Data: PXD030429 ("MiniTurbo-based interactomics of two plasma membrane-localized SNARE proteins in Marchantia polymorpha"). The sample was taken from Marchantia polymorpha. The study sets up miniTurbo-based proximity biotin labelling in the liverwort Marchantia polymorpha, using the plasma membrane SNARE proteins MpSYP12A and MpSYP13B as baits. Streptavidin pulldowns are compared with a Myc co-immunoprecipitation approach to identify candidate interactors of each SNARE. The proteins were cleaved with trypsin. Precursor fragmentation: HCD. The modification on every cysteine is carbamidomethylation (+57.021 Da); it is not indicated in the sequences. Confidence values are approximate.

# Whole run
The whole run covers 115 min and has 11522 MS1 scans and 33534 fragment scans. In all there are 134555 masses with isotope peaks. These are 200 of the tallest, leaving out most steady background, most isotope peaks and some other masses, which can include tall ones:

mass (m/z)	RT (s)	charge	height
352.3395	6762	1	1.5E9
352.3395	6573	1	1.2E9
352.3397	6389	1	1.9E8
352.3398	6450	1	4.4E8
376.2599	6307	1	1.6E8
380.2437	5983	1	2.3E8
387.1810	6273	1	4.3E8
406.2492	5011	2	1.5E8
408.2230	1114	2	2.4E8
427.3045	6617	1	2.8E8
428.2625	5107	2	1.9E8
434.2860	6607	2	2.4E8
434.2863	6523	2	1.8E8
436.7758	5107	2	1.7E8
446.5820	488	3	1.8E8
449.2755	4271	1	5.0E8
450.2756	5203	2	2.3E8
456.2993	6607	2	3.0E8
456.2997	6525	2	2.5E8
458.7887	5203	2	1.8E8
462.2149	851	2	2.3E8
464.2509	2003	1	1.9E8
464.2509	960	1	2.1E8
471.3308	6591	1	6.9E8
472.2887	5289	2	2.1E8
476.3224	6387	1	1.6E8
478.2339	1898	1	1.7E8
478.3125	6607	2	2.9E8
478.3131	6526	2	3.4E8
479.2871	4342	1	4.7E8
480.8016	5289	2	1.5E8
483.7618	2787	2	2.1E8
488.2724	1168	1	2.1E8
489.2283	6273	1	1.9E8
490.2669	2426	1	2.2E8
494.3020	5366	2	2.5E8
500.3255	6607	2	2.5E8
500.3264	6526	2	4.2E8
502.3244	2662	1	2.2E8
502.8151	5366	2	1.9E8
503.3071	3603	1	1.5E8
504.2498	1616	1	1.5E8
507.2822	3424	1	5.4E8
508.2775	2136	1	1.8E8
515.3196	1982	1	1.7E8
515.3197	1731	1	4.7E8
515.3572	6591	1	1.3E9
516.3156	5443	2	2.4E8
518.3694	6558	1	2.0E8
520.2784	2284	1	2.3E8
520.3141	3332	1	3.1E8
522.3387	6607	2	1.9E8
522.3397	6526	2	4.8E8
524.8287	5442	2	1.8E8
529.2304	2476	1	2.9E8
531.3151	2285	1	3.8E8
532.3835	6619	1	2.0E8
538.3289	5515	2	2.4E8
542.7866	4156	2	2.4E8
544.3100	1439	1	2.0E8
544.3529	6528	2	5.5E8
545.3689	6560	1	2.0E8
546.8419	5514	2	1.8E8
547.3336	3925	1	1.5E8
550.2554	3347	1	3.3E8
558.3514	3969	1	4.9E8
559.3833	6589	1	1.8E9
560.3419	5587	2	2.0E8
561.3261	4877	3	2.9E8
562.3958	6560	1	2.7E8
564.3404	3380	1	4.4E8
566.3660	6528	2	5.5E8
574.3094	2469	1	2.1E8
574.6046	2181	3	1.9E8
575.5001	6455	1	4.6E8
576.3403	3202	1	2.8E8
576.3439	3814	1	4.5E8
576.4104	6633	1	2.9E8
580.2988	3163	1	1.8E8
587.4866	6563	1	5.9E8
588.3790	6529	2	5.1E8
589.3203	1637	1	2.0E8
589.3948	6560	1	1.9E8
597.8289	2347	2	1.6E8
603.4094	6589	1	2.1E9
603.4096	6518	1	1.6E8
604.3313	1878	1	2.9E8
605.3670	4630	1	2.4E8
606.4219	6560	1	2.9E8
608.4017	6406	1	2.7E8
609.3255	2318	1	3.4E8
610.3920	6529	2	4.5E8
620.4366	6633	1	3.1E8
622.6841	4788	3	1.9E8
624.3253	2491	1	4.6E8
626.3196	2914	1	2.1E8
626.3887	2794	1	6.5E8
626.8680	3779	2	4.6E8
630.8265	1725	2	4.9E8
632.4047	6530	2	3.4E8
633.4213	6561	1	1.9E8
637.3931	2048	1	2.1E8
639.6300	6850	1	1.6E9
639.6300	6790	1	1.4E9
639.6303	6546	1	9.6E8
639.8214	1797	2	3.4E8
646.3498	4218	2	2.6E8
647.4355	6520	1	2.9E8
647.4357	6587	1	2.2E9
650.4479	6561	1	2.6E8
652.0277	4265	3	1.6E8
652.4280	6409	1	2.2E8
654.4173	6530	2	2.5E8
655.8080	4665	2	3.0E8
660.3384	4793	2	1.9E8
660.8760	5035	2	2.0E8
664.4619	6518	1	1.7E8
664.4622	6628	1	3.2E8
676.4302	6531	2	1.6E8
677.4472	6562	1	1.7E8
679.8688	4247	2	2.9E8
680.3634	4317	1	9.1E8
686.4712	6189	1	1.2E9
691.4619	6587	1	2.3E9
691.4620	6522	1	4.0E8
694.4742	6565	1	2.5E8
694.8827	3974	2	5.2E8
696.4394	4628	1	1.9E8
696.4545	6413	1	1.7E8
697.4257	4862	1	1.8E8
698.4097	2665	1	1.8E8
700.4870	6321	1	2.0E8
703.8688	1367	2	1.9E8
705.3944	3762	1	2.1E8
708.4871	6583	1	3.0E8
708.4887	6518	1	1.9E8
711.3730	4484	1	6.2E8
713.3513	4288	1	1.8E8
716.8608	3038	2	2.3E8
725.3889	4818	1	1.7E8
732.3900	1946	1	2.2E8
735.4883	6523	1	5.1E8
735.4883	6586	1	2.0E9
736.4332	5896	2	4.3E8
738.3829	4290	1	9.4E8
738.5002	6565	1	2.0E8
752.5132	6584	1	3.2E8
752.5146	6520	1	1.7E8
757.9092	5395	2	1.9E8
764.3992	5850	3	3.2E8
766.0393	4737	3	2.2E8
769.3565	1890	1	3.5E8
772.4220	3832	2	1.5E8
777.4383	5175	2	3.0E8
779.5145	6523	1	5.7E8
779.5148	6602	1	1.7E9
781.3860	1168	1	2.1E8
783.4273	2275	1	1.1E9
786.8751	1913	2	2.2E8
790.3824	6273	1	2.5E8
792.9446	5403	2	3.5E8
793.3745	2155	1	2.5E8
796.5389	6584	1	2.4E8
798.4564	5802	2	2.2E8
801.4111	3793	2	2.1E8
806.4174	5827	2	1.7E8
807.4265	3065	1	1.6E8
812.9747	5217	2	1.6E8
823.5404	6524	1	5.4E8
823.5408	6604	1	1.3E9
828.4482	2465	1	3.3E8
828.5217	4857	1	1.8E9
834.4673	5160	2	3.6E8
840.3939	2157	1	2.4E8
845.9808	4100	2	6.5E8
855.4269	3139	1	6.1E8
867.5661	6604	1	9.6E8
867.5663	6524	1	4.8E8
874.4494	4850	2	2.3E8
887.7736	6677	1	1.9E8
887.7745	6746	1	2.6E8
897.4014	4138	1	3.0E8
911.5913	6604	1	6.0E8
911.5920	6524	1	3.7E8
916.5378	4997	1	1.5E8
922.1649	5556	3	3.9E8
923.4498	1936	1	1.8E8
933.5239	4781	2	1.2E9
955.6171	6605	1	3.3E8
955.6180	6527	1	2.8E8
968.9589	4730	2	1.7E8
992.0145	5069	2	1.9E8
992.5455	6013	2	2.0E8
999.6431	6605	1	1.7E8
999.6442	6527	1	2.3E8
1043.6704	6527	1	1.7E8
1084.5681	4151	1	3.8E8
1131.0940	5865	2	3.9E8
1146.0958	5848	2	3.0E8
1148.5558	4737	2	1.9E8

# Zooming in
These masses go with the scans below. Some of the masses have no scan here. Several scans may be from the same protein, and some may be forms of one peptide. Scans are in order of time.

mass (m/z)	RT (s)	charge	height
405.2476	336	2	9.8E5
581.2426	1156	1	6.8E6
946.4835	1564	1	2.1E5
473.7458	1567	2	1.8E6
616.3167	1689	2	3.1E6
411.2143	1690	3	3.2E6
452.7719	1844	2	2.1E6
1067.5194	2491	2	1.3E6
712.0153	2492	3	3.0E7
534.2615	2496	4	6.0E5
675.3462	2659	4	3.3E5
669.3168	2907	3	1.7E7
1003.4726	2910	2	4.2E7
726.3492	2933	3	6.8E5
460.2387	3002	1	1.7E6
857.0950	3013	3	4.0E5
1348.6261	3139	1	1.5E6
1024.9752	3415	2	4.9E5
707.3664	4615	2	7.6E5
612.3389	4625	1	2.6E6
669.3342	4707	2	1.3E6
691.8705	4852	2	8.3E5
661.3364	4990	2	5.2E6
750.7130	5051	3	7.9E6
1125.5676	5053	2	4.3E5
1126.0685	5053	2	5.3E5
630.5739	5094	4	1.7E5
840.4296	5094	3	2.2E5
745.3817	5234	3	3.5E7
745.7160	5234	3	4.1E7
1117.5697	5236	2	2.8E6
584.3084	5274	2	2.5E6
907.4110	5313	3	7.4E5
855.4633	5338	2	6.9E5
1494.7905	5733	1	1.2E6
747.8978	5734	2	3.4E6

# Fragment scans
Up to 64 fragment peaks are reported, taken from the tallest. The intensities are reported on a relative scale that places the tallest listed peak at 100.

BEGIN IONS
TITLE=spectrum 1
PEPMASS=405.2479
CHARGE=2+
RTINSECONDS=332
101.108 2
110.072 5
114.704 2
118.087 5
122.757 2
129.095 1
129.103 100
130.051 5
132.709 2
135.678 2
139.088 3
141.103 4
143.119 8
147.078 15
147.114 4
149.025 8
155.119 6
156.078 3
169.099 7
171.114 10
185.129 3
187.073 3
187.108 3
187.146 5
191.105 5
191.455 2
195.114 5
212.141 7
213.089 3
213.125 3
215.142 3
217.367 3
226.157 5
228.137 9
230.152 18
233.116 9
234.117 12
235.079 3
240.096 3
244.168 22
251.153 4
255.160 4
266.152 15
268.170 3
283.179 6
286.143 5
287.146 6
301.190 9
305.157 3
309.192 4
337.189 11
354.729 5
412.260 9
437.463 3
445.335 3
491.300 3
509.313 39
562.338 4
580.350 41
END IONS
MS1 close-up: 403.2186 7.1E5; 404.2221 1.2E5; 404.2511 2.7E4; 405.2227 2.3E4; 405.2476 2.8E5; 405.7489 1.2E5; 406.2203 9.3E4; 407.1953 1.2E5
Shortlist:
  TKAPPAPK (confidence 99%)
From: Uncharacterized protein (Mp_7g04100, A0AAF6BVZ3)
Peak labels:
101.108	imm. K
129.103	y1-H2O
147.114	y1
212.141	b2-H2O
213.125	b2-NH3
226.157	y2-H2O
230.152	b2
244.168	y2
255.160	y5(2+)
266.152	internal APP
283.179	b3-H2O
301.190	b3
337.189	internal APPA
354.729	y7(2+)
412.260	y4
509.313	y5
580.350	y6

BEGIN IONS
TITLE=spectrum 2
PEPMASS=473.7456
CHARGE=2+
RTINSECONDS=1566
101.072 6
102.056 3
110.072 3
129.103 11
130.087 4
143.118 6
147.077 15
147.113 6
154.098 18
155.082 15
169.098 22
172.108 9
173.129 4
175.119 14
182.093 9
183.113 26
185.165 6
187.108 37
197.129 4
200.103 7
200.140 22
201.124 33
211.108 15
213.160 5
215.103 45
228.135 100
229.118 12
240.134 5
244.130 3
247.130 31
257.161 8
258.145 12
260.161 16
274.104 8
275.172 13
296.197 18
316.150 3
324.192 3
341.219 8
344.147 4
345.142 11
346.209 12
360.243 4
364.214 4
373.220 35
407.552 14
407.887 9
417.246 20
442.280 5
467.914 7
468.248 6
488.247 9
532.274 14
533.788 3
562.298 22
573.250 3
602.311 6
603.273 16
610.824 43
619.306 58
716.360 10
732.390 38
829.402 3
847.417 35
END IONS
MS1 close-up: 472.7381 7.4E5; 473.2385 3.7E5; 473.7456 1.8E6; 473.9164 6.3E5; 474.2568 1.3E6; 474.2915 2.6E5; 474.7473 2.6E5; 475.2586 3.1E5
Shortlist:
  VDISDAAQK (confidence 99%)
From: Uncharacterized protein (Mp_7g04100, A0AAF6BVZ3)
Peak labels:
101.072	imm. Q
129.103	y1-H2O
130.087	y1-NH3
147.113	y1
187.108	a2
215.103	b2
257.161	y2-H2O
258.145	y2-NH3
274.104	internal SDA
275.172	y2
316.150	internal DIS
345.142	internal SDAA
346.209	y3
417.246	y4
532.274	y5
619.306	y6
732.390	y7
829.402	y8-H2O
847.417	y8

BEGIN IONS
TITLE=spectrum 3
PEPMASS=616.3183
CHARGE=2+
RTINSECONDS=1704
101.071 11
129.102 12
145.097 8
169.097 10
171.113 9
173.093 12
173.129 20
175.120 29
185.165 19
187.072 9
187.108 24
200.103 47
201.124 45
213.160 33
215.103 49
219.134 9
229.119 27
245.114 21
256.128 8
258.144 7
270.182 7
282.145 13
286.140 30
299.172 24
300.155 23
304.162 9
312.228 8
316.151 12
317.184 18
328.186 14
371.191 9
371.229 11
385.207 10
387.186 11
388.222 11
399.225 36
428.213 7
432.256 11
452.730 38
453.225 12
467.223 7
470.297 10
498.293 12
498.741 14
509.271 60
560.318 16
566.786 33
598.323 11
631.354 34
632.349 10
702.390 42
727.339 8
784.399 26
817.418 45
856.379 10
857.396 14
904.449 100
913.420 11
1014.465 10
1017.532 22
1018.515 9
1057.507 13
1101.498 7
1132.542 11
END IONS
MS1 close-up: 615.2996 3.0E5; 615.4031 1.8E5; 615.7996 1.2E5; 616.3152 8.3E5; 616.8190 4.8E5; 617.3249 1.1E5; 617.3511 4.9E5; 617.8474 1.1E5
Relative to scan 2, this peptide measures about 285.15 Da heavier. Shared peaks include that scan's b2. Shifted by that mass: scan 2's y1 to 432.256 (y3 here), y2 to 560.318 (y4 here), y3 to 631.354 (y5 here), y4 to 702.390 (y6 here), y5 to 817.418 (y7 here).
Shortlist:
  VDISDAAQKER (confidence 99%)
From: Uncharacterized protein (Mp_7g04100, A0AAF6BVZ3)
Peak labels:
101.071	imm. Q
173.129	internal IS-CO
175.120	y1
187.072	internal DA
187.108	a2
200.103	internal AQ
201.124	internal IS
215.103	b2
229.119	internal DI
258.144	internal KE
304.162	y2
316.151	internal DIS
328.186	b3
387.186	internal ISDA
432.256	y3
452.730	y8(2+)
509.271	y9(2+)
560.318	y4
566.786	y10(2+)
631.354	y5
702.390	y6
817.418	y7
904.449	y8
1017.532	y9
1057.507	b10

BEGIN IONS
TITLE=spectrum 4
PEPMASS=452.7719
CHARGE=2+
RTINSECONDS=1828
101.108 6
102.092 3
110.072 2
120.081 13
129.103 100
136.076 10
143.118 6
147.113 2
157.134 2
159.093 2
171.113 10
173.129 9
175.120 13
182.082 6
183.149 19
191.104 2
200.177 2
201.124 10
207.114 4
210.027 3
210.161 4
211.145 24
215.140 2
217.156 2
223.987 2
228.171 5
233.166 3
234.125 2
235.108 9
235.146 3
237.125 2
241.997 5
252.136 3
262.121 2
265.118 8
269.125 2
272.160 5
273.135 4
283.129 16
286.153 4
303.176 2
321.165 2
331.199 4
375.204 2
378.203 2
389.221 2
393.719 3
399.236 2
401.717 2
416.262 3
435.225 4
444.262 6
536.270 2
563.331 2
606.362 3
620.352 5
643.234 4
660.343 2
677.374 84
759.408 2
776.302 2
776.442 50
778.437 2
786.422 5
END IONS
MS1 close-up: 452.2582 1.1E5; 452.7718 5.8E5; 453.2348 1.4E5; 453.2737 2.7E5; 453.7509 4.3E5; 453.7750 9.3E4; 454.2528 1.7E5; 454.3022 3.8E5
Shortlist:
  KVGGFLQR (confidence 99%)
From: Uncharacterized protein (Mp_7g04100, A0AAF6BVZ3)
Peak labels:
101.108	a1
120.081	imm. F
175.120	y1
200.177	a2
210.161	b2-H2O
211.145	b2-NH3
228.171	b2
262.121	internal GGF
286.153	y2-NH3
303.176	y2
375.204	internal GGFL
389.221	internal FLQ
399.236	y3-NH3
416.262	y3
444.262	prec-NH3(2+)
563.331	y4
620.352	y5
660.343	y6-NH3
677.374	y6
776.442	y7

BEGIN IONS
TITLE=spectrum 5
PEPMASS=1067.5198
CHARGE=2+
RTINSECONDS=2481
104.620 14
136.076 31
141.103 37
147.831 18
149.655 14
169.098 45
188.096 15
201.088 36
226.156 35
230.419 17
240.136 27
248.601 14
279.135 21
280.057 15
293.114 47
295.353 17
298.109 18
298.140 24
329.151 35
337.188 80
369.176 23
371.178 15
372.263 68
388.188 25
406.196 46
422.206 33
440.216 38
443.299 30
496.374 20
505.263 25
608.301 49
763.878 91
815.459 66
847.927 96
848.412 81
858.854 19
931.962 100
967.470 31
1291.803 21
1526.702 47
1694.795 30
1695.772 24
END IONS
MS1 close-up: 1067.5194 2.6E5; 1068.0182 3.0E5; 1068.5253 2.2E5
Shortlist:
  EAAPAPAPAAADDDEEVAAPKK (confidence 90%)
From: Uncharacterized protein (Mp_7g04100, A0AAF6BVZ3)
Peak labels:
141.103	internal AP-CO
169.098	internal AP
201.088	b2
226.156	internal PK
240.136	internal AAP
337.188	internal APAP
369.176	b4
372.263	y3
422.206	b5-H2O
440.216	b5
443.299	y4
608.301	b7
763.878	y15(2+)
847.927	y17(2+)
931.962	y19(2+)
967.470	y20(2+)
1694.795	y17

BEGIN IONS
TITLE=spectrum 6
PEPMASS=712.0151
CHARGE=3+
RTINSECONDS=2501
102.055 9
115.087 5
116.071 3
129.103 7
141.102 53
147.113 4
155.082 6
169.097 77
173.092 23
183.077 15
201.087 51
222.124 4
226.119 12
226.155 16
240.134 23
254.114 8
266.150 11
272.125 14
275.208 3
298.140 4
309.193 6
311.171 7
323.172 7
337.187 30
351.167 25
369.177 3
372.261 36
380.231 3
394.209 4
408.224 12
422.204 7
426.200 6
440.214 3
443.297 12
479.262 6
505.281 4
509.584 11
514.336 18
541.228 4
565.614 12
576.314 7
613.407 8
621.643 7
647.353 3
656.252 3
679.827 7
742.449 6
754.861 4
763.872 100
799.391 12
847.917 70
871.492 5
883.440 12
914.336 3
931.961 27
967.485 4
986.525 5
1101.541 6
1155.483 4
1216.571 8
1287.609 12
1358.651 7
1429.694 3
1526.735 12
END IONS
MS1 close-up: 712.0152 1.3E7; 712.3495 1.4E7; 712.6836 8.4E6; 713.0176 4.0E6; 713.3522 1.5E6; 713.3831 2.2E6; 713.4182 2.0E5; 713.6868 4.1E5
Same neutral mass as scan 5, at another charge and at about the same time. Recurring here: scan 5's b4, b5, y3, y4, y15(2+), y17(2+), y19(2+) and y20(2+).
Shortlist:
  EAAPAPAPAAADDDEEVAAPKK (confidence 99%)
From: Uncharacterized protein (Mp_7g04100, A0AAF6BVZ3)
Peak labels:
102.055	a1
129.103	y1-H2O
141.102	internal AP-CO
147.113	y1
169.097	internal AP
173.092	a2
183.077	b2-H2O
201.087	b2
226.155	internal PK
240.134	internal AAP
254.114	b3-H2O
266.150	internal PAP
272.125	b3
275.208	y2
311.171	internal AAPA
337.187	internal APAP
351.167	b4-H2O
369.177	b4
372.261	y3
408.224	internal PAPAA
422.204	b5-H2O
426.200	internal PAAAD
440.214	b5
443.297	y4
479.262	internal PAPAAA
505.281	internal PAPAPA
514.336	y5
541.228	internal PAAADD
613.407	y6
621.643	y19(3+)
679.827	y13(2+)
742.449	y7
754.861	y15-H2O(2+)
763.872	y15(2+)
799.391	y16(2+)
847.917	y17(2+)
871.492	y8
883.440	y18(2+)
931.961	y19(2+)
967.485	y20(2+)
986.525	y9
1101.541	y10
1216.571	y11
1287.609	y12
1358.651	y13
1429.694	y14
1526.735	y15

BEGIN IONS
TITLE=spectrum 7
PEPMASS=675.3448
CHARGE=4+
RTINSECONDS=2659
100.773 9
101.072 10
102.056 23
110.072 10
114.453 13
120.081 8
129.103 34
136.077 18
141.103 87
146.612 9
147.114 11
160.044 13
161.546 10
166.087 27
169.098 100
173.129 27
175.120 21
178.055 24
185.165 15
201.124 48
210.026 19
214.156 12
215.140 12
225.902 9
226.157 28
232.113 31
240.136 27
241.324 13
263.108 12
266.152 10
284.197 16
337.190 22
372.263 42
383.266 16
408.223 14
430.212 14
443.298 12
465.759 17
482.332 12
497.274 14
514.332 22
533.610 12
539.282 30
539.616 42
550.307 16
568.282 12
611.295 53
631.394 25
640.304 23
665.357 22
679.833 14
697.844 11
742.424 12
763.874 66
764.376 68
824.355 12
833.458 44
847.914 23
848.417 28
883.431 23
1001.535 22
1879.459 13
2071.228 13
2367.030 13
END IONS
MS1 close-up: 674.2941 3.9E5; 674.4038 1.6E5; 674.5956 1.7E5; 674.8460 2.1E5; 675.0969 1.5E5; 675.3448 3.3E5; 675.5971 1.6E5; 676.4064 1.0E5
Shortlist:
  APPAPKEAAPAPAPAAADDDEEVAAPKK with an M+3 precursor (confidence 90%)
From: Uncharacterized protein (Mp_7g04100, A0AAF6BVZ3)
Peak labels:
102.056	imm. E
129.103	y1-H2O
141.103	a2
147.114	y1
169.098	b2
240.136	internal AAP
266.152	b3
337.190	b4
372.263	y3
408.223	b9-H2O(2+)
443.298	y4
465.759	b10(2+)
497.274	internal PKEAA
514.332	y5
679.833	y13(2+)
763.874	y15(2+)
764.376	y15(2+) M+1
833.458	b9
847.914	y17(2+)
848.417	y17(2+) M+1
883.431	y18(2+)
1001.535	b11

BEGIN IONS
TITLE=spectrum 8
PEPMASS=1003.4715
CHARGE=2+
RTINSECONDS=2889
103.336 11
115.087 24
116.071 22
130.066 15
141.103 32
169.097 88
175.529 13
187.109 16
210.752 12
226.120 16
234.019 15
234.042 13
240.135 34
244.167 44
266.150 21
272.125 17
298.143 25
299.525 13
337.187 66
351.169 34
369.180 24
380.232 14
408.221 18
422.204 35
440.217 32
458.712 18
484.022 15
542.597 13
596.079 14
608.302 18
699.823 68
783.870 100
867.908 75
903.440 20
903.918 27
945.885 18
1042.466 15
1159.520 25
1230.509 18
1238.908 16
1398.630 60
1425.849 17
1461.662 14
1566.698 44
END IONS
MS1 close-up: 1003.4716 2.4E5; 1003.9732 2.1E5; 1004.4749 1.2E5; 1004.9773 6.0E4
Against scan 6, this peptide measures about 128.10 Da lighter. The peaks in common include that scan's b3, b4 and b5. Shifted by that mass, divided by the ion's charge: scan 6's y3 to 244.167 (y2 here), y12 to 1159.520 (y11 here), y15 to 1398.630 (y14 here), y15(2+) to 699.823 (y14(2+) here), y17(2+) to 783.870 (y16(2+) here).
Shortlist:
  EAAPAPAPAAADDDEEVAAPK (confidence 90%)
From: Uncharacterized protein (Mp_7g04100, A0AAF6BVZ3)
Peak labels:
141.103	internal AP-CO
169.097	internal AP
240.135	internal AAP
244.167	y2
266.150	internal PAP
272.125	b3
337.187	internal APAP
351.169	b4-H2O
369.180	b4
422.204	b5-H2O
440.217	b5
608.302	b7
699.823	y14(2+)
783.870	y16(2+)
867.908	y18(2+)
903.440	y19(2+)
1159.520	y11
1398.630	y14
1566.698	y16

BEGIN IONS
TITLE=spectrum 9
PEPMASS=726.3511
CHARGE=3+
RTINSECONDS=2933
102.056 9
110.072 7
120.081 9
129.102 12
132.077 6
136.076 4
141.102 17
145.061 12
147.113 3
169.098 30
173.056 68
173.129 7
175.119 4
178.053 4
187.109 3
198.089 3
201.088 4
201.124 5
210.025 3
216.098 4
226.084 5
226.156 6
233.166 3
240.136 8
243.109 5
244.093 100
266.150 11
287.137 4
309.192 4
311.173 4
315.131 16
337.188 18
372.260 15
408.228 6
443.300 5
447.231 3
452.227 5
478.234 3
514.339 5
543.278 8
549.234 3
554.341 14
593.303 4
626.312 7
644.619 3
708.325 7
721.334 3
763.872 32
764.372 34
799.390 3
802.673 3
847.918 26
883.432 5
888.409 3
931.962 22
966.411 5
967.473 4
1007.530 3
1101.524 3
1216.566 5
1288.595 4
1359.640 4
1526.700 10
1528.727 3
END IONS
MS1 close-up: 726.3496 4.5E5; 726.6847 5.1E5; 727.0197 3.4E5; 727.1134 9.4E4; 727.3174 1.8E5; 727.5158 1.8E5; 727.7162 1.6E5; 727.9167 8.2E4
Against scan 5, this peptide measures about 43.01 Da heavier. The peaks in common include that scan's y3, y4, y15(2+), y17(2+), y19(2+) and y20(2+). Shifted by that mass: scan 5's b2 to 244.093.
Shortlist:
  [+43.0058]-EAAPAPAPAAADDDEEVAAPKK (confidence 90%)
From: Uncharacterized protein (Mp_7g04100, A0AAF6BVZ3)
Peak labels:
102.056	imm. E
129.102	y1-H2O
141.102	internal AP-CO
145.061	a1
147.113	y1
169.098	internal AP
173.056	b1
216.098	a2
226.084	b2-H2O
226.156	internal PK
240.136	internal AAP
244.093	b2
266.150	internal PAP
287.137	a3
311.173	internal AAPA
315.131	b3
337.188	internal APAP
372.260	y3
408.228	internal PAPAA
443.300	y4
514.339	y5
763.872	y15(2+)
764.372	y15(2+) M+1
799.390	y16(2+)
847.918	y17(2+)
883.432	y18(2+)
931.962	y19(2+)
967.473	y20(2+)
1216.566	y11

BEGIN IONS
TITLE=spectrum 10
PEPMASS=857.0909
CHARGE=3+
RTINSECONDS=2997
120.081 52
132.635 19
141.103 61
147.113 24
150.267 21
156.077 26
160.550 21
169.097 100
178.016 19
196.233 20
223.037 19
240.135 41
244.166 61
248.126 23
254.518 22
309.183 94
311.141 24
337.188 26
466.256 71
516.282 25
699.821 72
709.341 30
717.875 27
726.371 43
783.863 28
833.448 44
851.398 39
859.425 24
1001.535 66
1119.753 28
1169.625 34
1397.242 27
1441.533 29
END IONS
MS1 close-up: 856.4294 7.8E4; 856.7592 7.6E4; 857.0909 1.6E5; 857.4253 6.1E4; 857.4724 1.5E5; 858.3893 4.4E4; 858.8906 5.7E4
Shortlist:
  APPAPKEAAPAPAPAAADDDEEVAAPK with an M+2 precursor (confidence 90%)
From: Uncharacterized protein (Mp_7g04100, A0AAF6BVZ3)
Peak labels:
141.103	a2
147.113	y1
169.097	b2
240.135	internal AAP
244.166	y2
337.188	b4
699.821	y14(2+)
726.371	y7-NH3
783.863	y16(2+)
833.448	b9
1001.535	b11
1169.625	b13

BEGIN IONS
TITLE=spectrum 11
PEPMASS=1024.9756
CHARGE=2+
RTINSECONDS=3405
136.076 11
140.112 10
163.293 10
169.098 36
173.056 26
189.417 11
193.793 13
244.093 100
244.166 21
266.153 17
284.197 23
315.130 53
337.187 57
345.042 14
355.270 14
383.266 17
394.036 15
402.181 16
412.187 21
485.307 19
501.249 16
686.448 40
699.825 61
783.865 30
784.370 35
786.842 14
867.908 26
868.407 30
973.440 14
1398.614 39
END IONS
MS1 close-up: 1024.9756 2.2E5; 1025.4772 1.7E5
Shortlist:
  [+43.0058]-EAAPAPAPAAADDDEEVAAPK (confidence 40%)
From: Uncharacterized protein (Mp_7g04100, A0AAF6BVZ3), if the peptide is right
Peak labels:
169.098	internal AP
173.056	b1
244.093	b2
244.166	y2
315.130	b3
337.187	internal APAP
412.187	b4
485.307	y5
699.825	y14(2+)
783.865	y16(2+)
784.370	y16(2+) M+1
867.908	y18(2+)
868.407	y18(2+) M+1
973.440	y9
1398.614	y14

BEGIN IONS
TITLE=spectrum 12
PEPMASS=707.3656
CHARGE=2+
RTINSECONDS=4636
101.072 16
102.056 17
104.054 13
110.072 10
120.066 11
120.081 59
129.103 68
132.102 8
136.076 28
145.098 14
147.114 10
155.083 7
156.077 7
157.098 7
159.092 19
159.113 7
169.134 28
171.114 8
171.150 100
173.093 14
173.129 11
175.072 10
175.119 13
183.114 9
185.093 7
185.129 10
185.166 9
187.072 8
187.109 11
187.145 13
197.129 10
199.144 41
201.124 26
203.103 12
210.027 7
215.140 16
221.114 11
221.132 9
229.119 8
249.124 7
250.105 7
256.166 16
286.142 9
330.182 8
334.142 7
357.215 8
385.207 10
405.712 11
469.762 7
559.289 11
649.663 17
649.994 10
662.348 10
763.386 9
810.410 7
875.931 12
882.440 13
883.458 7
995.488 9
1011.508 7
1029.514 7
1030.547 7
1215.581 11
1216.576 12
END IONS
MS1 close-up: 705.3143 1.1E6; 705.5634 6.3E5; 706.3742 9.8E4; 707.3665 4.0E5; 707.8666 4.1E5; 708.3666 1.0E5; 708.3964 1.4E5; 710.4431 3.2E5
Shortlist:
  VVGEFTFGDKLTT (confidence 99%)
From: Uncharacterized protein (Mp_7g04100, A0AAF6BVZ3)
Peak labels:
102.056	y1-H2O
120.066	y1
120.081	imm. F
171.150	a2
199.144	b2
203.103	y2-H2O
221.114	y2
256.166	b3
286.142	internal VGE
334.142	internal GEF
357.215	a4
385.207	b4
763.386	y7-H2O
882.440	y8
1011.508	y9-H2O
1029.514	y9
1215.581	y11
1216.576	y11 M+1

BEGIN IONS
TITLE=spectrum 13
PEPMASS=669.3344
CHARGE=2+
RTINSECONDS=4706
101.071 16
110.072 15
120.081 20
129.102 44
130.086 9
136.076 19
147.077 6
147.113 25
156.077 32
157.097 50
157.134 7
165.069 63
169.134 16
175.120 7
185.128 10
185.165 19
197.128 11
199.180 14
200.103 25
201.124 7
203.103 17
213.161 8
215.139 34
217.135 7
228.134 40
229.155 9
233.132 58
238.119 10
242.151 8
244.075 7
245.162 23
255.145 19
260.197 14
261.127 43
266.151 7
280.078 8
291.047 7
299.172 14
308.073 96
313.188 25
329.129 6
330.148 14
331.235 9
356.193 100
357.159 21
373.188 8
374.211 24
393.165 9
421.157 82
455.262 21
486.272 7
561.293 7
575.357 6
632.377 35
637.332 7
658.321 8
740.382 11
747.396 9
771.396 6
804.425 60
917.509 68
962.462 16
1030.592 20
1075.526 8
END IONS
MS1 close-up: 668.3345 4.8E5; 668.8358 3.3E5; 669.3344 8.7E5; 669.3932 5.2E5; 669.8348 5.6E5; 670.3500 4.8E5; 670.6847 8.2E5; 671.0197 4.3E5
Shortlist:
  M[+15.9949]CILGDGPFAIK (confidence 99%)
From: Uncharacterized protein (Mp_7g04100, A0AAF6BVZ3)
Peak labels:
120.081	imm. F
129.102	y1-H2O
130.086	y1-NH3
147.113	y1
244.075	b2-CH4SO
260.197	y2
280.078	a2
308.073	b2
331.235	y3
357.159	b3-CH4SO
373.188	internal GPFA
393.165	a3
421.157	b3
575.357	y5
632.377	y6
637.332	prec-CH4SO(2+)
804.425	y8
917.509	y9
1030.592	y10

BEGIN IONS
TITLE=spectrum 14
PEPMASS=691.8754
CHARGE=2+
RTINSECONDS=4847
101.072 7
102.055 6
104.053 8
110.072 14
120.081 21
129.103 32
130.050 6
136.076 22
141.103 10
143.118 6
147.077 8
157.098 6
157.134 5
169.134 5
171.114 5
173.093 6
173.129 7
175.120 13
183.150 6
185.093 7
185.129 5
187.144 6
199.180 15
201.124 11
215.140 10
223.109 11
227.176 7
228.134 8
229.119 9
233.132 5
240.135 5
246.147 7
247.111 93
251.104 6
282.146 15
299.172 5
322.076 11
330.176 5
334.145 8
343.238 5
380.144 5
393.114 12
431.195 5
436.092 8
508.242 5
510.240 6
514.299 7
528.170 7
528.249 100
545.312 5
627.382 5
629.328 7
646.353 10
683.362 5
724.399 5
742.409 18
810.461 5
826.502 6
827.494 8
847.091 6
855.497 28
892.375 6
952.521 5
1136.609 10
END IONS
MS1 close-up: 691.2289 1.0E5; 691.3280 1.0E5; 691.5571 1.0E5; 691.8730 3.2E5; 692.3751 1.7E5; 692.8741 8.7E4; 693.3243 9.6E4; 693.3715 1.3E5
Shortlist:
  SKNALDLLPPSPM (confidence 90%)
From: Uncharacterized protein (Mp_7g04100, A0AAF6BVZ3)
Peak labels:
104.053	imm. M
157.098	internal PS-CO
157.134	internal AL-CO
185.093	internal PS
185.129	internal AL
199.180	internal LL-CO
201.124	internal LD-CO
227.176	internal LL
229.119	internal LD
247.111	y2
282.146	internal PPS
299.172	internal NAL
330.176	b3
334.145	y3
431.195	y4
510.240	y5-H2O
514.299	b5
528.249	y5
629.328	b6
683.362	prec-NH3(2+)
724.399	b7-H2O
742.409	b7
827.494	a8
855.497	b8
1136.609	b11

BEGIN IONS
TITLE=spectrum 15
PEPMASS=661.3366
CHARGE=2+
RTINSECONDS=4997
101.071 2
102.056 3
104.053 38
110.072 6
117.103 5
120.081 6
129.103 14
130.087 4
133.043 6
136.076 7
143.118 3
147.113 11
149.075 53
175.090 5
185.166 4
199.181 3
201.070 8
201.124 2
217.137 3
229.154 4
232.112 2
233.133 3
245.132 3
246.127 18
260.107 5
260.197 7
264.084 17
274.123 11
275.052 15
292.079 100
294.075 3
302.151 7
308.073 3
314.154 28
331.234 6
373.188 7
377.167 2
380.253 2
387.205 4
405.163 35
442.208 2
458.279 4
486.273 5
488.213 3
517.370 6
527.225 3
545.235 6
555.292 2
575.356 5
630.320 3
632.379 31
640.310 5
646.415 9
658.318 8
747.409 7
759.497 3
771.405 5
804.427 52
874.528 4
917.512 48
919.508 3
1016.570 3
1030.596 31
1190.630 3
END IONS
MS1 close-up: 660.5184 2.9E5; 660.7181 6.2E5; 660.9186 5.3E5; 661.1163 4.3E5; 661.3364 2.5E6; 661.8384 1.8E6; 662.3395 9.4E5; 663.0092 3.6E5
Relative to scan 13, the neutral mass is about 16.00 Da lighter. Recurring here: scan 13's y1, y2, y3, y5, y6, y8, y9 and y10. Moved by the same mass: that scan's b2 to 292.079, b3 to 405.163.
Shortlist:
  MCILGDGPFAIK (confidence 99%)
From: Uncharacterized protein (Mp_7g04100, A0AAF6BVZ3)
Peak labels:
104.053	imm. M
120.081	imm. F
129.103	y1-H2O
130.087	y1-NH3
133.043	imm. C(cam)
147.113	y1
246.127	internal CI-CO
260.197	y2
264.084	a2
274.123	internal CI
292.079	b2
302.151	internal GPF
331.234	y3
373.188	internal GPFA
377.167	a3
387.205	internal CIL
405.163	b3
575.356	y5
632.379	y6
747.409	y7
804.427	y8
917.512	y9
1030.596	y10
1190.630	y11

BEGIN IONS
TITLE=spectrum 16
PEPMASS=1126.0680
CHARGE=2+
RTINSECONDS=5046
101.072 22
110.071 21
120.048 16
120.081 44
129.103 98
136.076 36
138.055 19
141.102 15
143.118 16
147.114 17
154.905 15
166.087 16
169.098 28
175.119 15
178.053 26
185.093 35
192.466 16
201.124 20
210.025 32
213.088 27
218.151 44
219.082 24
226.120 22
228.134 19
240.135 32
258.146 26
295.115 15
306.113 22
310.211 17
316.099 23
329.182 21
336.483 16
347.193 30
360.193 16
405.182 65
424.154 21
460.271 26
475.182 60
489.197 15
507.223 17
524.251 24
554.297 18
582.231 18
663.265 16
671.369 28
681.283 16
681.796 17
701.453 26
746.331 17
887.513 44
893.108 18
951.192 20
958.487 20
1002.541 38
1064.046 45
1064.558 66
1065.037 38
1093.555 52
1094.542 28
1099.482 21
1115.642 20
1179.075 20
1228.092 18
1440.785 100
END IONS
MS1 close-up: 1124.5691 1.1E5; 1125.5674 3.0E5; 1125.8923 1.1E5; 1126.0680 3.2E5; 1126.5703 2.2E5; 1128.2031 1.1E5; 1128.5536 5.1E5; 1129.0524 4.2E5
Shortlist:
  VSAM[+15.9949]FEEPDLIDGEKLLEAK with an M+1 precursor (confidence 99%)
From: Uncharacterized protein (Mp_7g04100, A0AAF6BVZ3)
Peak labels:
120.081	imm. F
129.103	y1-H2O
147.114	y1
169.098	b2-H2O
201.124	y2-NH3
218.151	y2
240.135	b3-H2O
258.146	b3
306.113	internal SAM[+15.9949]
329.182	y3-H2O
347.193	y3
405.182	b4
424.154	internal M[+15.9949]FE
460.271	y4
681.283	b6
701.453	y6
746.331	b7-CH4SO
887.513	y8
1002.541	y9
1115.642	y10
1440.785	y13

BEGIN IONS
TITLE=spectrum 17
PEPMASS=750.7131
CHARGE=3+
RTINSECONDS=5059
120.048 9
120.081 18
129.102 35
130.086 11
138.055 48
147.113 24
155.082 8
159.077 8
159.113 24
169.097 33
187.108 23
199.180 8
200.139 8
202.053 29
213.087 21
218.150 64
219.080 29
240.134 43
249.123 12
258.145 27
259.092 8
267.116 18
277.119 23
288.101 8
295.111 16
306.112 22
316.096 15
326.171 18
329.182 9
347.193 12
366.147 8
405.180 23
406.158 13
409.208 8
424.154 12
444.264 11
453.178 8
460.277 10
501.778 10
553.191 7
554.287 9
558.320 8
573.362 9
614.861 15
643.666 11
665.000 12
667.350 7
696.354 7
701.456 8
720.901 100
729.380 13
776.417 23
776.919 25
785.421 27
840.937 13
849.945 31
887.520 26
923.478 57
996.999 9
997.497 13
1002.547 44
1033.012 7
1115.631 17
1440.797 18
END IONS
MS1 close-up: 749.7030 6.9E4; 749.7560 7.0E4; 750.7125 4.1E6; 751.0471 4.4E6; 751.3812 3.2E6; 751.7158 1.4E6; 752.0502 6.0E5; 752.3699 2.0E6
Shortlist:
  VSAM[+15.9949]FEEPDLIDGEKLLEAK (confidence 99%)
From: Uncharacterized protein (Mp_7g04100, A0AAF6BVZ3)
Peak labels:
120.081	imm. F
129.102	y1-H2O
130.086	y1-NH3
147.113	y1
159.077	internal SA
159.113	a2
169.097	b2-H2O
187.108	b2
200.139	y2-H2O
213.087	internal PD
218.150	y2
219.080	internal AM[+15.9949]
240.134	b3-H2O
249.123	internal FE-CO
258.145	b3
259.092	internal EE
267.116	internal M[+15.9949]F-CO
277.119	internal FE
288.101	internal SAM[+15.9949]-H2O
295.111	internal M[+15.9949]F
306.112	internal SAM[+15.9949]
326.171	internal PDL
329.182	y3-H2O
347.193	y3
366.147	internal AM[+15.9949]F
405.180	b4
406.158	internal FEE
424.154	internal M[+15.9949]FE
444.264	y8(2+)
453.178	internal SAM[+15.9949]F
460.277	y4
501.778	y9(2+)
558.320	y10(2+)
573.362	y5
614.861	y11(2+)
665.000	y17(3+)
701.456	y6
720.901	y13(2+)
729.380	prec-CH4SO(3+)
776.417	y14-H2O(2+)
776.919	y14-H2O(2+) M+1
785.421	y14(2+)
840.937	y15-H2O(2+)
849.945	y15(2+)
887.520	y8
923.478	y16(2+)
996.999	y17(2+)
997.497	y17(2+) M+1
1002.547	y9
1115.631	y10
1440.797	y13

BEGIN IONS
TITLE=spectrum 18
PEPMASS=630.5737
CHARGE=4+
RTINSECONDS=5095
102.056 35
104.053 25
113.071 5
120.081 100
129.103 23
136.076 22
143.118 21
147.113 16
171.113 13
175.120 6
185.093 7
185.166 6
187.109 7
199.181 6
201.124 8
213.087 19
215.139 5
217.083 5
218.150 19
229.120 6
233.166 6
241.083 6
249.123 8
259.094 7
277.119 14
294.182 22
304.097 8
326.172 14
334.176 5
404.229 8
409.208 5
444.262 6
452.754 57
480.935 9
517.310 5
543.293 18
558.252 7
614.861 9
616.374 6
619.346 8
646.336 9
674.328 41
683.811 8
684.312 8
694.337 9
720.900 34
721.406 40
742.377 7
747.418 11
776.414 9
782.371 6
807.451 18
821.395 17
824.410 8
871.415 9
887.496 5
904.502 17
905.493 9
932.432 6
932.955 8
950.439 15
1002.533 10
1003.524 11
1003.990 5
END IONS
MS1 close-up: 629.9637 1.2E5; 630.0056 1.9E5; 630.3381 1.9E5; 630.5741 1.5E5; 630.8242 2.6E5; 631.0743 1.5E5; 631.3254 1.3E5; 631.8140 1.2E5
Relative to scan 17, this peptide measures about 269.15 Da heavier. Recurring here: that scan's y1, y2, y8(2+), y11(2+) and y13(2+). Shifted by that mass: that scan's b4 to 674.328 (b6 here).
Shortlist:
  ERVSAMFEEPDLIDGEKLLEAK (confidence 90%)
From: Uncharacterized protein (Mp_7g04100, A0AAF6BVZ3)
Peak labels:
102.056	a1
104.053	imm. M
120.081	imm. F
129.103	y1-H2O
147.113	y1
185.093	internal PD-CO
187.109	internal VS
201.124	y2-NH3
213.087	internal PD
218.150	y2
229.120	internal DL
241.083	internal EE-H2O
249.123	internal FE-CO
259.094	internal EE
277.119	internal FE
326.172	internal PDL
444.262	y8(2+)
480.935	y13(3+)
543.293	b5
614.861	y11(2+)
646.336	a6
674.328	b6
720.900	y13(2+)
721.406	y13(2+) M+1
776.414	y14-H2O(2+)
821.395	b7
932.432	b8-H2O
950.439	b8

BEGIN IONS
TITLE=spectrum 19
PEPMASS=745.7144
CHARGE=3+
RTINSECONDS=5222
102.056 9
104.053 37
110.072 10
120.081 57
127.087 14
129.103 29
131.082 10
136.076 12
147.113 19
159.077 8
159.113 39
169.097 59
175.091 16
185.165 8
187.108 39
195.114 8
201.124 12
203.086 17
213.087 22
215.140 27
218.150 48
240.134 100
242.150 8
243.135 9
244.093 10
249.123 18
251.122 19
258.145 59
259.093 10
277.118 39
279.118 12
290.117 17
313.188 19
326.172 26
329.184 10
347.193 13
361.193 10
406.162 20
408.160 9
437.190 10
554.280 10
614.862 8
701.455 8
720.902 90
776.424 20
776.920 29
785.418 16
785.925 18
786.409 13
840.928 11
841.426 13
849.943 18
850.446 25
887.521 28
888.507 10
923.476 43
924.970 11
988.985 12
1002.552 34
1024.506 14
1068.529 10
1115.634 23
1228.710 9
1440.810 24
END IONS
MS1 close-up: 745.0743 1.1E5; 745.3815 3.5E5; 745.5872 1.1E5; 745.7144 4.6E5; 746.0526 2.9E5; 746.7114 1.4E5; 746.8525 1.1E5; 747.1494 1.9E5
Shortlist:
  VSAMFEEPDLIDGEKLLEAK with an M+1 precursor (confidence 99%)
From: Uncharacterized protein (Mp_7g04100, A0AAF6BVZ3)
Peak labels:
102.056	imm. E
104.053	imm. M
120.081	imm. F
129.103	y1-H2O
131.082	internal SA-CO
147.113	y1
159.077	internal SA
159.113	a2
169.097	b2-H2O
175.091	internal AM-CO
187.108	b2
201.124	y2-NH3
203.086	internal AM
213.087	internal PD
215.140	internal LE-CO
218.150	y2
240.134	b3-H2O
243.135	internal LE
249.123	internal FE-CO
251.122	internal MF-CO
258.145	b3
259.093	internal EE
277.118	internal FE
279.118	internal MF
290.117	internal SAM
326.172	internal PDL
329.184	y3-H2O
347.193	y3
406.162	internal FEE
408.160	internal MFE
554.280	internal PDLID
614.862	y11(2+)
701.455	y6
720.902	y13(2+)
776.424	y14-H2O(2+)
776.920	y14-H2O(2+) M+1
785.418	y14(2+)
785.925	y14(2+) M+1
841.426	y15-NH3(2+)
849.943	y15(2+)
850.446	y15(2+) M+1
887.521	y8
923.476	y16(2+)
1002.552	y9
1024.506	y18(2+)
1115.634	y10
1228.710	y11
1440.810	y13

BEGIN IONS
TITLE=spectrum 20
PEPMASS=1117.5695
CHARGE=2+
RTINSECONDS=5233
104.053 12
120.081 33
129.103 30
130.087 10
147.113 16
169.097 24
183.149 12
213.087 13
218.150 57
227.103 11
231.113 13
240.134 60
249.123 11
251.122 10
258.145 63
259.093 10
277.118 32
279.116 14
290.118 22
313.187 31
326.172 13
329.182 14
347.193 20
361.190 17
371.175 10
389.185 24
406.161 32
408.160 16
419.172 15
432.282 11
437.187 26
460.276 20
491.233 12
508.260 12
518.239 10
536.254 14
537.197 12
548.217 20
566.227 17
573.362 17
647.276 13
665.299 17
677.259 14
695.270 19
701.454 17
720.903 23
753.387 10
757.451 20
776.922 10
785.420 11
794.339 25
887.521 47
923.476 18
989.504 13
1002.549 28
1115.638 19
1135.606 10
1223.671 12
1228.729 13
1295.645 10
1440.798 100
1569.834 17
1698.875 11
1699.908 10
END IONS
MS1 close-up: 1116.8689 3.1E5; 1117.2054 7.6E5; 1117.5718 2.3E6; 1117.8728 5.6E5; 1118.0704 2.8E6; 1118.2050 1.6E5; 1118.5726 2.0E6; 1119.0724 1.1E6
Compared with scan 17, this peptide measures about 15.99 Da lighter. Recurring here: that scan's y6, y8, y9, y10, y13, y13(2+), y14(2+) and y16(2+). Moved by the same mass: that scan's b4 to 389.185.
Shortlist:
  VSAMFEEPDLIDGEKLLEAK (confidence 99%)
From: Uncharacterized protein (Mp_7g04100, A0AAF6BVZ3)
Peak labels:
104.053	imm. M
120.081	imm. F
129.103	y1-H2O
130.087	y1-NH3
147.113	y1
169.097	b2-H2O
213.087	internal PD
218.150	y2
227.103	internal EP
240.134	b3-H2O
249.123	internal FE-CO
251.122	internal MF-CO
258.145	b3
259.093	internal EE
277.118	internal FE
279.116	internal MF
290.118	internal SAM
326.172	internal PDL
329.182	y3-H2O
347.193	y3
361.190	a4
371.175	b4-H2O
389.185	b4
406.161	internal FEE
408.160	internal MFE
437.187	internal SAMF
460.276	y4
508.260	a5
518.239	b5-H2O
536.254	b5
573.362	y5
665.299	b6
701.454	y6
720.903	y13(2+)
785.420	y14(2+)
794.339	b7
887.521	y8
923.476	y16(2+)
1002.549	y9
1115.638	y10
1228.729	y11
1440.798	y13
1569.834	y14
1698.875	y15

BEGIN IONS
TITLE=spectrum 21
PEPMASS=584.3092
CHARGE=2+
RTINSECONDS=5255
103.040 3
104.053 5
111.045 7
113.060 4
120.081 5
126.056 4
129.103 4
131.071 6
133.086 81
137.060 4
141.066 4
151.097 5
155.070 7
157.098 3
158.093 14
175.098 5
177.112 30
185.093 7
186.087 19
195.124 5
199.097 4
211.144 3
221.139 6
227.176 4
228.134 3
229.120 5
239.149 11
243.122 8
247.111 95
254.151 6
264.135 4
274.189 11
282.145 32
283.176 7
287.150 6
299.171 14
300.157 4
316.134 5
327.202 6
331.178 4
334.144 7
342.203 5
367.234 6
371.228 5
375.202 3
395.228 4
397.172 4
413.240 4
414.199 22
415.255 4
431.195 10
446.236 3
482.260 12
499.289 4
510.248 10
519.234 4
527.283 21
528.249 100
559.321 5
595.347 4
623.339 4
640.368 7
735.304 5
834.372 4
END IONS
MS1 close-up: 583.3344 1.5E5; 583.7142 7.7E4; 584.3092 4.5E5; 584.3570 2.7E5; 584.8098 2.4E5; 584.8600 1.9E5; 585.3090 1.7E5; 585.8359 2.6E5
Compared with scan 14, the neutral mass is about 215.13 Da lighter. Shared peaks include scan 14's y2, y3, y4 and y5. Shifted by that mass: that scan's b5 to 299.171 (b3 here), b6 to 414.199 (b4 here), b7 to 527.283 (b5 here), b8 to 640.368 (b6 here).
Shortlist:
  NALDLLPPSPM (confidence 99%)
From: Uncharacterized protein (Mp_7g04100, A0AAF6BVZ3)
Peak labels:
104.053	imm. M
157.098	internal PS-CO
158.093	a2
185.093	internal PS
186.087	b2
211.144	internal LP
227.176	internal LL
229.120	internal LD
247.111	y2
282.145	b3-NH3
299.171	b3
300.157	internal ALD
316.134	y3-H2O
334.144	y3
342.203	internal LDL
395.228	internal LPPS
397.172	b4-NH3
413.240	internal ALDL
414.199	b4
431.195	y4
499.289	a5
527.283	b5
528.249	y5
623.339	b6-NH3
640.368	b6

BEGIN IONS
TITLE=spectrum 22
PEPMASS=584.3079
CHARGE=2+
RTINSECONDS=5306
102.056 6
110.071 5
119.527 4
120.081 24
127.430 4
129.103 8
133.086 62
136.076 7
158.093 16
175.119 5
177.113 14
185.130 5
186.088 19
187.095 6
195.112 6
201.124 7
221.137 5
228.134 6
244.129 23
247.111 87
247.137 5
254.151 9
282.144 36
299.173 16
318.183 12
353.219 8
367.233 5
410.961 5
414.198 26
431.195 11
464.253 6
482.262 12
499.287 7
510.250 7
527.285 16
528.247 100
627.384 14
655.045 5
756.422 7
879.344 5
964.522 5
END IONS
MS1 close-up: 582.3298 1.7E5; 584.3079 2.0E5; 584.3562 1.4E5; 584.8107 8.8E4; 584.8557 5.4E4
The same precursor as scan 21. Recurring here: that scan's b2, b3, b4, b5, y2, y4 and y5.
Shortlist:
  NALDLLPPSPM (confidence 99%)
From: Uncharacterized protein (Mp_7g04100, A0AAF6BVZ3)
Peak labels:
158.093	a2
185.130	internal AL
186.088	b2
195.112	internal PP
247.111	y2
282.144	b3-NH3
299.173	b3
414.198	b4
431.195	y4
499.287	a5
510.250	b5-NH3
527.285	b5
528.247	y5
964.522	y9-H2O

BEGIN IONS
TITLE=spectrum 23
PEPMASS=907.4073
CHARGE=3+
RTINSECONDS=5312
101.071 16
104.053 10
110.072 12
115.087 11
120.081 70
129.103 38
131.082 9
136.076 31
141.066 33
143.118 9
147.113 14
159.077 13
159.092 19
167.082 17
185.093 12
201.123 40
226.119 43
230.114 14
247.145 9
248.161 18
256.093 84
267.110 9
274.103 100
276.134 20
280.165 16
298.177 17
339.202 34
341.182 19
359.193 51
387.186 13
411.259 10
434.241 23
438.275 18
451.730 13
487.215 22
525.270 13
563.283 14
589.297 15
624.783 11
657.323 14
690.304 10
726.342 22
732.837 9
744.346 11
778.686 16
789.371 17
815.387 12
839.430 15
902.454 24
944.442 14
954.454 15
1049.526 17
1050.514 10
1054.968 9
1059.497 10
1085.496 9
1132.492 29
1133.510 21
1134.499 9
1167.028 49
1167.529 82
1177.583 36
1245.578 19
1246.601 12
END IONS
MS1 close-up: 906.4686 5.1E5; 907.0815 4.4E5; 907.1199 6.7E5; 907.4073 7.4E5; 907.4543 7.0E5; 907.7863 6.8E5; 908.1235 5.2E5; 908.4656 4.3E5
Shortlist:
  GTDIPQ[+0.9840]LVKDECYDMDLYEWTK (confidence 65%)
  GTDIPQLVKDECYDMDLYEWTK with an M+1 precursor (confidence 25%)
The 1 Da shift has two readings: isotope or deamidation.
From: Uncharacterized protein (Mp_7g04100, A0AAF6BVZ3)
Peak labels (first sequence):
104.053	imm. M
129.103	y1-H2O
131.082	a2
136.076	imm. Y
141.066	b2-H2O
147.113	y1
159.077	b2
159.092	imm. W
248.161	y2
256.093	b3-H2O
274.103	b3
359.193	a4
387.186	b4
434.241	y3
563.283	y4
726.342	y5
839.430	y6
954.454	y7
1085.496	y8
1167.529	y18(2+)

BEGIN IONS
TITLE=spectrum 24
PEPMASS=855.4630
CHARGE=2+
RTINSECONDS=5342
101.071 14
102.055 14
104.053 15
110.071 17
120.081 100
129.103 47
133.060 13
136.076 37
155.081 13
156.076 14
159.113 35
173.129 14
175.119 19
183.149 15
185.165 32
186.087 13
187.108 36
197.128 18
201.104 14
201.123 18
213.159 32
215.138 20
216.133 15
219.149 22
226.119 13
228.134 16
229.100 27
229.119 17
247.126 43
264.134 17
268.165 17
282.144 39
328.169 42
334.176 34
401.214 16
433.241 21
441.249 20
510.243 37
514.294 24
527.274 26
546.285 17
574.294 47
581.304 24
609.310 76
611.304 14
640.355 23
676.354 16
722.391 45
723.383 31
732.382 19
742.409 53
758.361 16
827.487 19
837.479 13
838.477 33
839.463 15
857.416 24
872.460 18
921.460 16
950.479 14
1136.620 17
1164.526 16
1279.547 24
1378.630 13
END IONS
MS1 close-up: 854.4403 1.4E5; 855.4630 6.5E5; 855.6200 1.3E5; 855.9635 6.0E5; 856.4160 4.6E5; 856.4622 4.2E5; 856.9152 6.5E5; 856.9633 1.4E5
Compared with scan 14, the neutral mass is about 327.18 Da heavier. The peaks in common include scan 14's b5, b7 and b11. Moved by the same mass: that scan's y2 to 574.294 (y5 here), y4 to 758.361 (y7 here).
Shortlist:
  SKNALDLLPPSPMVLD (confidence 80%)
From: Uncharacterized protein (Mp_7g04100, A0AAF6BVZ3), if the peptide is right
Peak labels:
104.053	imm. M
216.133	b2
229.119	y2-H2O
247.126	y2
264.134	internal PPS-H2O
282.144	internal PPS
328.169	internal PMV
401.214	b4
441.249	internal PMVL
514.294	b5
574.294	y5
611.304	b6-H2O
723.383	b14-H2O(2+)
732.382	b14(2+)
742.409	b7
758.361	y7
837.479	b8-H2O
838.477	b8-NH3
950.479	y9-H2O
1136.620	b11

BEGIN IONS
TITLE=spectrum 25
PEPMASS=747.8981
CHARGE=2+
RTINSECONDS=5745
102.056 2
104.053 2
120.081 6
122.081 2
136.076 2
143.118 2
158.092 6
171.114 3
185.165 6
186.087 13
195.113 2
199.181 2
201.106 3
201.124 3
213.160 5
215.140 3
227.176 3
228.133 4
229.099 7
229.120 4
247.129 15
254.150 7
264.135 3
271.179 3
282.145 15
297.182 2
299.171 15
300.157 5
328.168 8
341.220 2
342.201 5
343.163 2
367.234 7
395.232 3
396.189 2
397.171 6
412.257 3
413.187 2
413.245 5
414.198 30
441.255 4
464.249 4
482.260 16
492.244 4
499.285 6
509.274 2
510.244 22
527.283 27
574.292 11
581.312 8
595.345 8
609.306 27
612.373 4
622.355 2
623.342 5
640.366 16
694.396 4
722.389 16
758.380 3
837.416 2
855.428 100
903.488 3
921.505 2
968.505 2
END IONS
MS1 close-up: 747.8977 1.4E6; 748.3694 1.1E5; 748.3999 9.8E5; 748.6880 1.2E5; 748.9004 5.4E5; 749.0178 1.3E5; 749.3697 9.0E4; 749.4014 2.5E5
Compared with scan 21, this peptide measures about 327.18 Da heavier. The peaks in common include scan 21's b2, b3, b4, b5 and b6. Moved by the same mass: scan 21's y2 to 574.292 (y5 here), y4 to 758.380 (y7 here), y5 to 855.428 (y8 here).
Shortlist:
  NALDLLPPSPMVLD (confidence 99%)
From: Uncharacterized protein (Mp_7g04100, A0AAF6BVZ3)
Peak labels:
104.053	imm. M
158.092	a2
185.165	internal VL-CO
186.087	b2
195.113	internal PP
199.181	internal LL-CO
201.106	internal PM-CO
213.160	internal VL
227.176	internal LL
229.099	internal PM
229.120	y2-H2O
247.129	y2
271.179	a3
282.145	b3-NH3
299.171	b3
300.157	internal ALD
328.168	internal PMV
342.201	internal LDL
395.232	internal LPPS
396.189	b4-H2O
397.171	b4-NH3
413.187	internal PSPM
414.198	b4
441.255	internal PMVL
499.285	a5
509.274	b5-H2O
527.283	b5
574.292	y5
609.306	internal PPSPMV
612.373	a6
622.355	b6-H2O
623.342	b6-NH3
640.366	b6
758.380	y7
837.416	y8-H2O
855.428	y8
903.488	b9-H2O
921.505	b9
968.505	y9

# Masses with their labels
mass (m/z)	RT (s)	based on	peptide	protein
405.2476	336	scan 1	TKAPPAPK	Uncharacterized protein (A0AAF6BVZ3)
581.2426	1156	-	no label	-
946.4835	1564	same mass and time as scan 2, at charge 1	VDISDAAQK	Uncharacterized protein (A0AAF6BVZ3)
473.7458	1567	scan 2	VDISDAAQK	Uncharacterized protein (A0AAF6BVZ3)
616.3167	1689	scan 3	VDISDAAQKER	Uncharacterized protein (A0AAF6BVZ3)
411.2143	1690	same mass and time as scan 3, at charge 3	VDISDAAQKER	Uncharacterized protein (A0AAF6BVZ3)
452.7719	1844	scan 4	KVGGFLQR	Uncharacterized protein (A0AAF6BVZ3)
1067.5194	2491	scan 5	EAAPAPAPAAADDDEEVAAPKK	Uncharacterized protein (A0AAF6BVZ3)
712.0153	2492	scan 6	EAAPAPAPAAADDDEEVAAPKK	Uncharacterized protein (A0AAF6BVZ3)
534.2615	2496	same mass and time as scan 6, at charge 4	EAAPAPAPAAADDDEEVAAPKK	Uncharacterized protein (A0AAF6BVZ3)
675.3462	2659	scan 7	APPAPKEAAPAPAPAAADDDEEVAAPKK with an M+3 precursor	Uncharacterized protein (A0AAF6BVZ3)
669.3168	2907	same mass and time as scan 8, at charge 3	EAAPAPAPAAADDDEEVAAPK	Uncharacterized protein (A0AAF6BVZ3)
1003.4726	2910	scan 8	EAAPAPAPAAADDDEEVAAPK	Uncharacterized protein (A0AAF6BVZ3)
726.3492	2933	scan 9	[+43.0058]-EAAPAPAPAAADDDEEVAAPKK	Uncharacterized protein (A0AAF6BVZ3)
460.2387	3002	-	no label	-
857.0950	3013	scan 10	APPAPKEAAPAPAPAAADDDEEVAAPK with an M+2 precursor	Uncharacterized protein (A0AAF6BVZ3)
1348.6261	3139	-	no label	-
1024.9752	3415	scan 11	[+43.0058]-EAAPAPAPAAADDDEEVAAPK (only a guess)	Uncharacterized protein (A0AAF6BVZ3), if the peptide is right
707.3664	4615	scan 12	VVGEFTFGDKLTT	Uncharacterized protein (A0AAF6BVZ3)
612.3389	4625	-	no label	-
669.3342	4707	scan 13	M[+15.9949]CILGDGPFAIK	Uncharacterized protein (A0AAF6BVZ3)
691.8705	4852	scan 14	SKNALDLLPPSPM	Uncharacterized protein (A0AAF6BVZ3)
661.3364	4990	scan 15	MCILGDGPFAIK	Uncharacterized protein (A0AAF6BVZ3)
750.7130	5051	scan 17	VSAM[+15.9949]FEEPDLIDGEKLLEAK	Uncharacterized protein (A0AAF6BVZ3)
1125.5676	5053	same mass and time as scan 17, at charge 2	VSAM[+15.9949]FEEPDLIDGEKLLEAK	Uncharacterized protein (A0AAF6BVZ3)
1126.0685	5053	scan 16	VSAM[+15.9949]FEEPDLIDGEKLLEAK with an M+1 precursor	Uncharacterized protein (A0AAF6BVZ3)
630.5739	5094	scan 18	ERVSAMFEEPDLIDGEKLLEAK	Uncharacterized protein (A0AAF6BVZ3)
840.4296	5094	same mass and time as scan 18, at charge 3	ERVSAMFEEPDLIDGEKLLEAK	Uncharacterized protein (A0AAF6BVZ3)
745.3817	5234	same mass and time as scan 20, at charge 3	VSAMFEEPDLIDGEKLLEAK	Uncharacterized protein (A0AAF6BVZ3)
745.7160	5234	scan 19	VSAMFEEPDLIDGEKLLEAK with an M+1 precursor	Uncharacterized protein (A0AAF6BVZ3)
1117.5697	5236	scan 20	VSAMFEEPDLIDGEKLLEAK	Uncharacterized protein (A0AAF6BVZ3)
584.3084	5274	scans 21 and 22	NALDLLPPSPM	Uncharacterized protein (A0AAF6BVZ3)
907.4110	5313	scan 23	GTDIPQ[+0.9840]LVKDECYDMDLYEWTK (uncertain)	Uncharacterized protein (A0AAF6BVZ3)
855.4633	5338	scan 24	SKNALDLLPPSPMVLD (uncertain)	Uncharacterized protein (A0AAF6BVZ3), if the peptide is right
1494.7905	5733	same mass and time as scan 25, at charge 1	NALDLLPPSPMVLD	Uncharacterized protein (A0AAF6BVZ3)
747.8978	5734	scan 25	NALDLLPPSPMVLD	Uncharacterized protein (A0AAF6BVZ3)

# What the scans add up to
- Scans 1, 2, 3, 4, 5, 6, 7, 8, 9, 10, 12, 13, 14, 15, 16, 17, 18, 19, 20, 21, 22, 23 and 25: 16 peptides of Uncharacterized protein (Mp_7g04100, A0AAF6BVZ3). These scans cover residues 201-213, 233-278, 331-338, 350-361 and 368-420 of its 423 residues. Scans 11 and 24 may belong here too.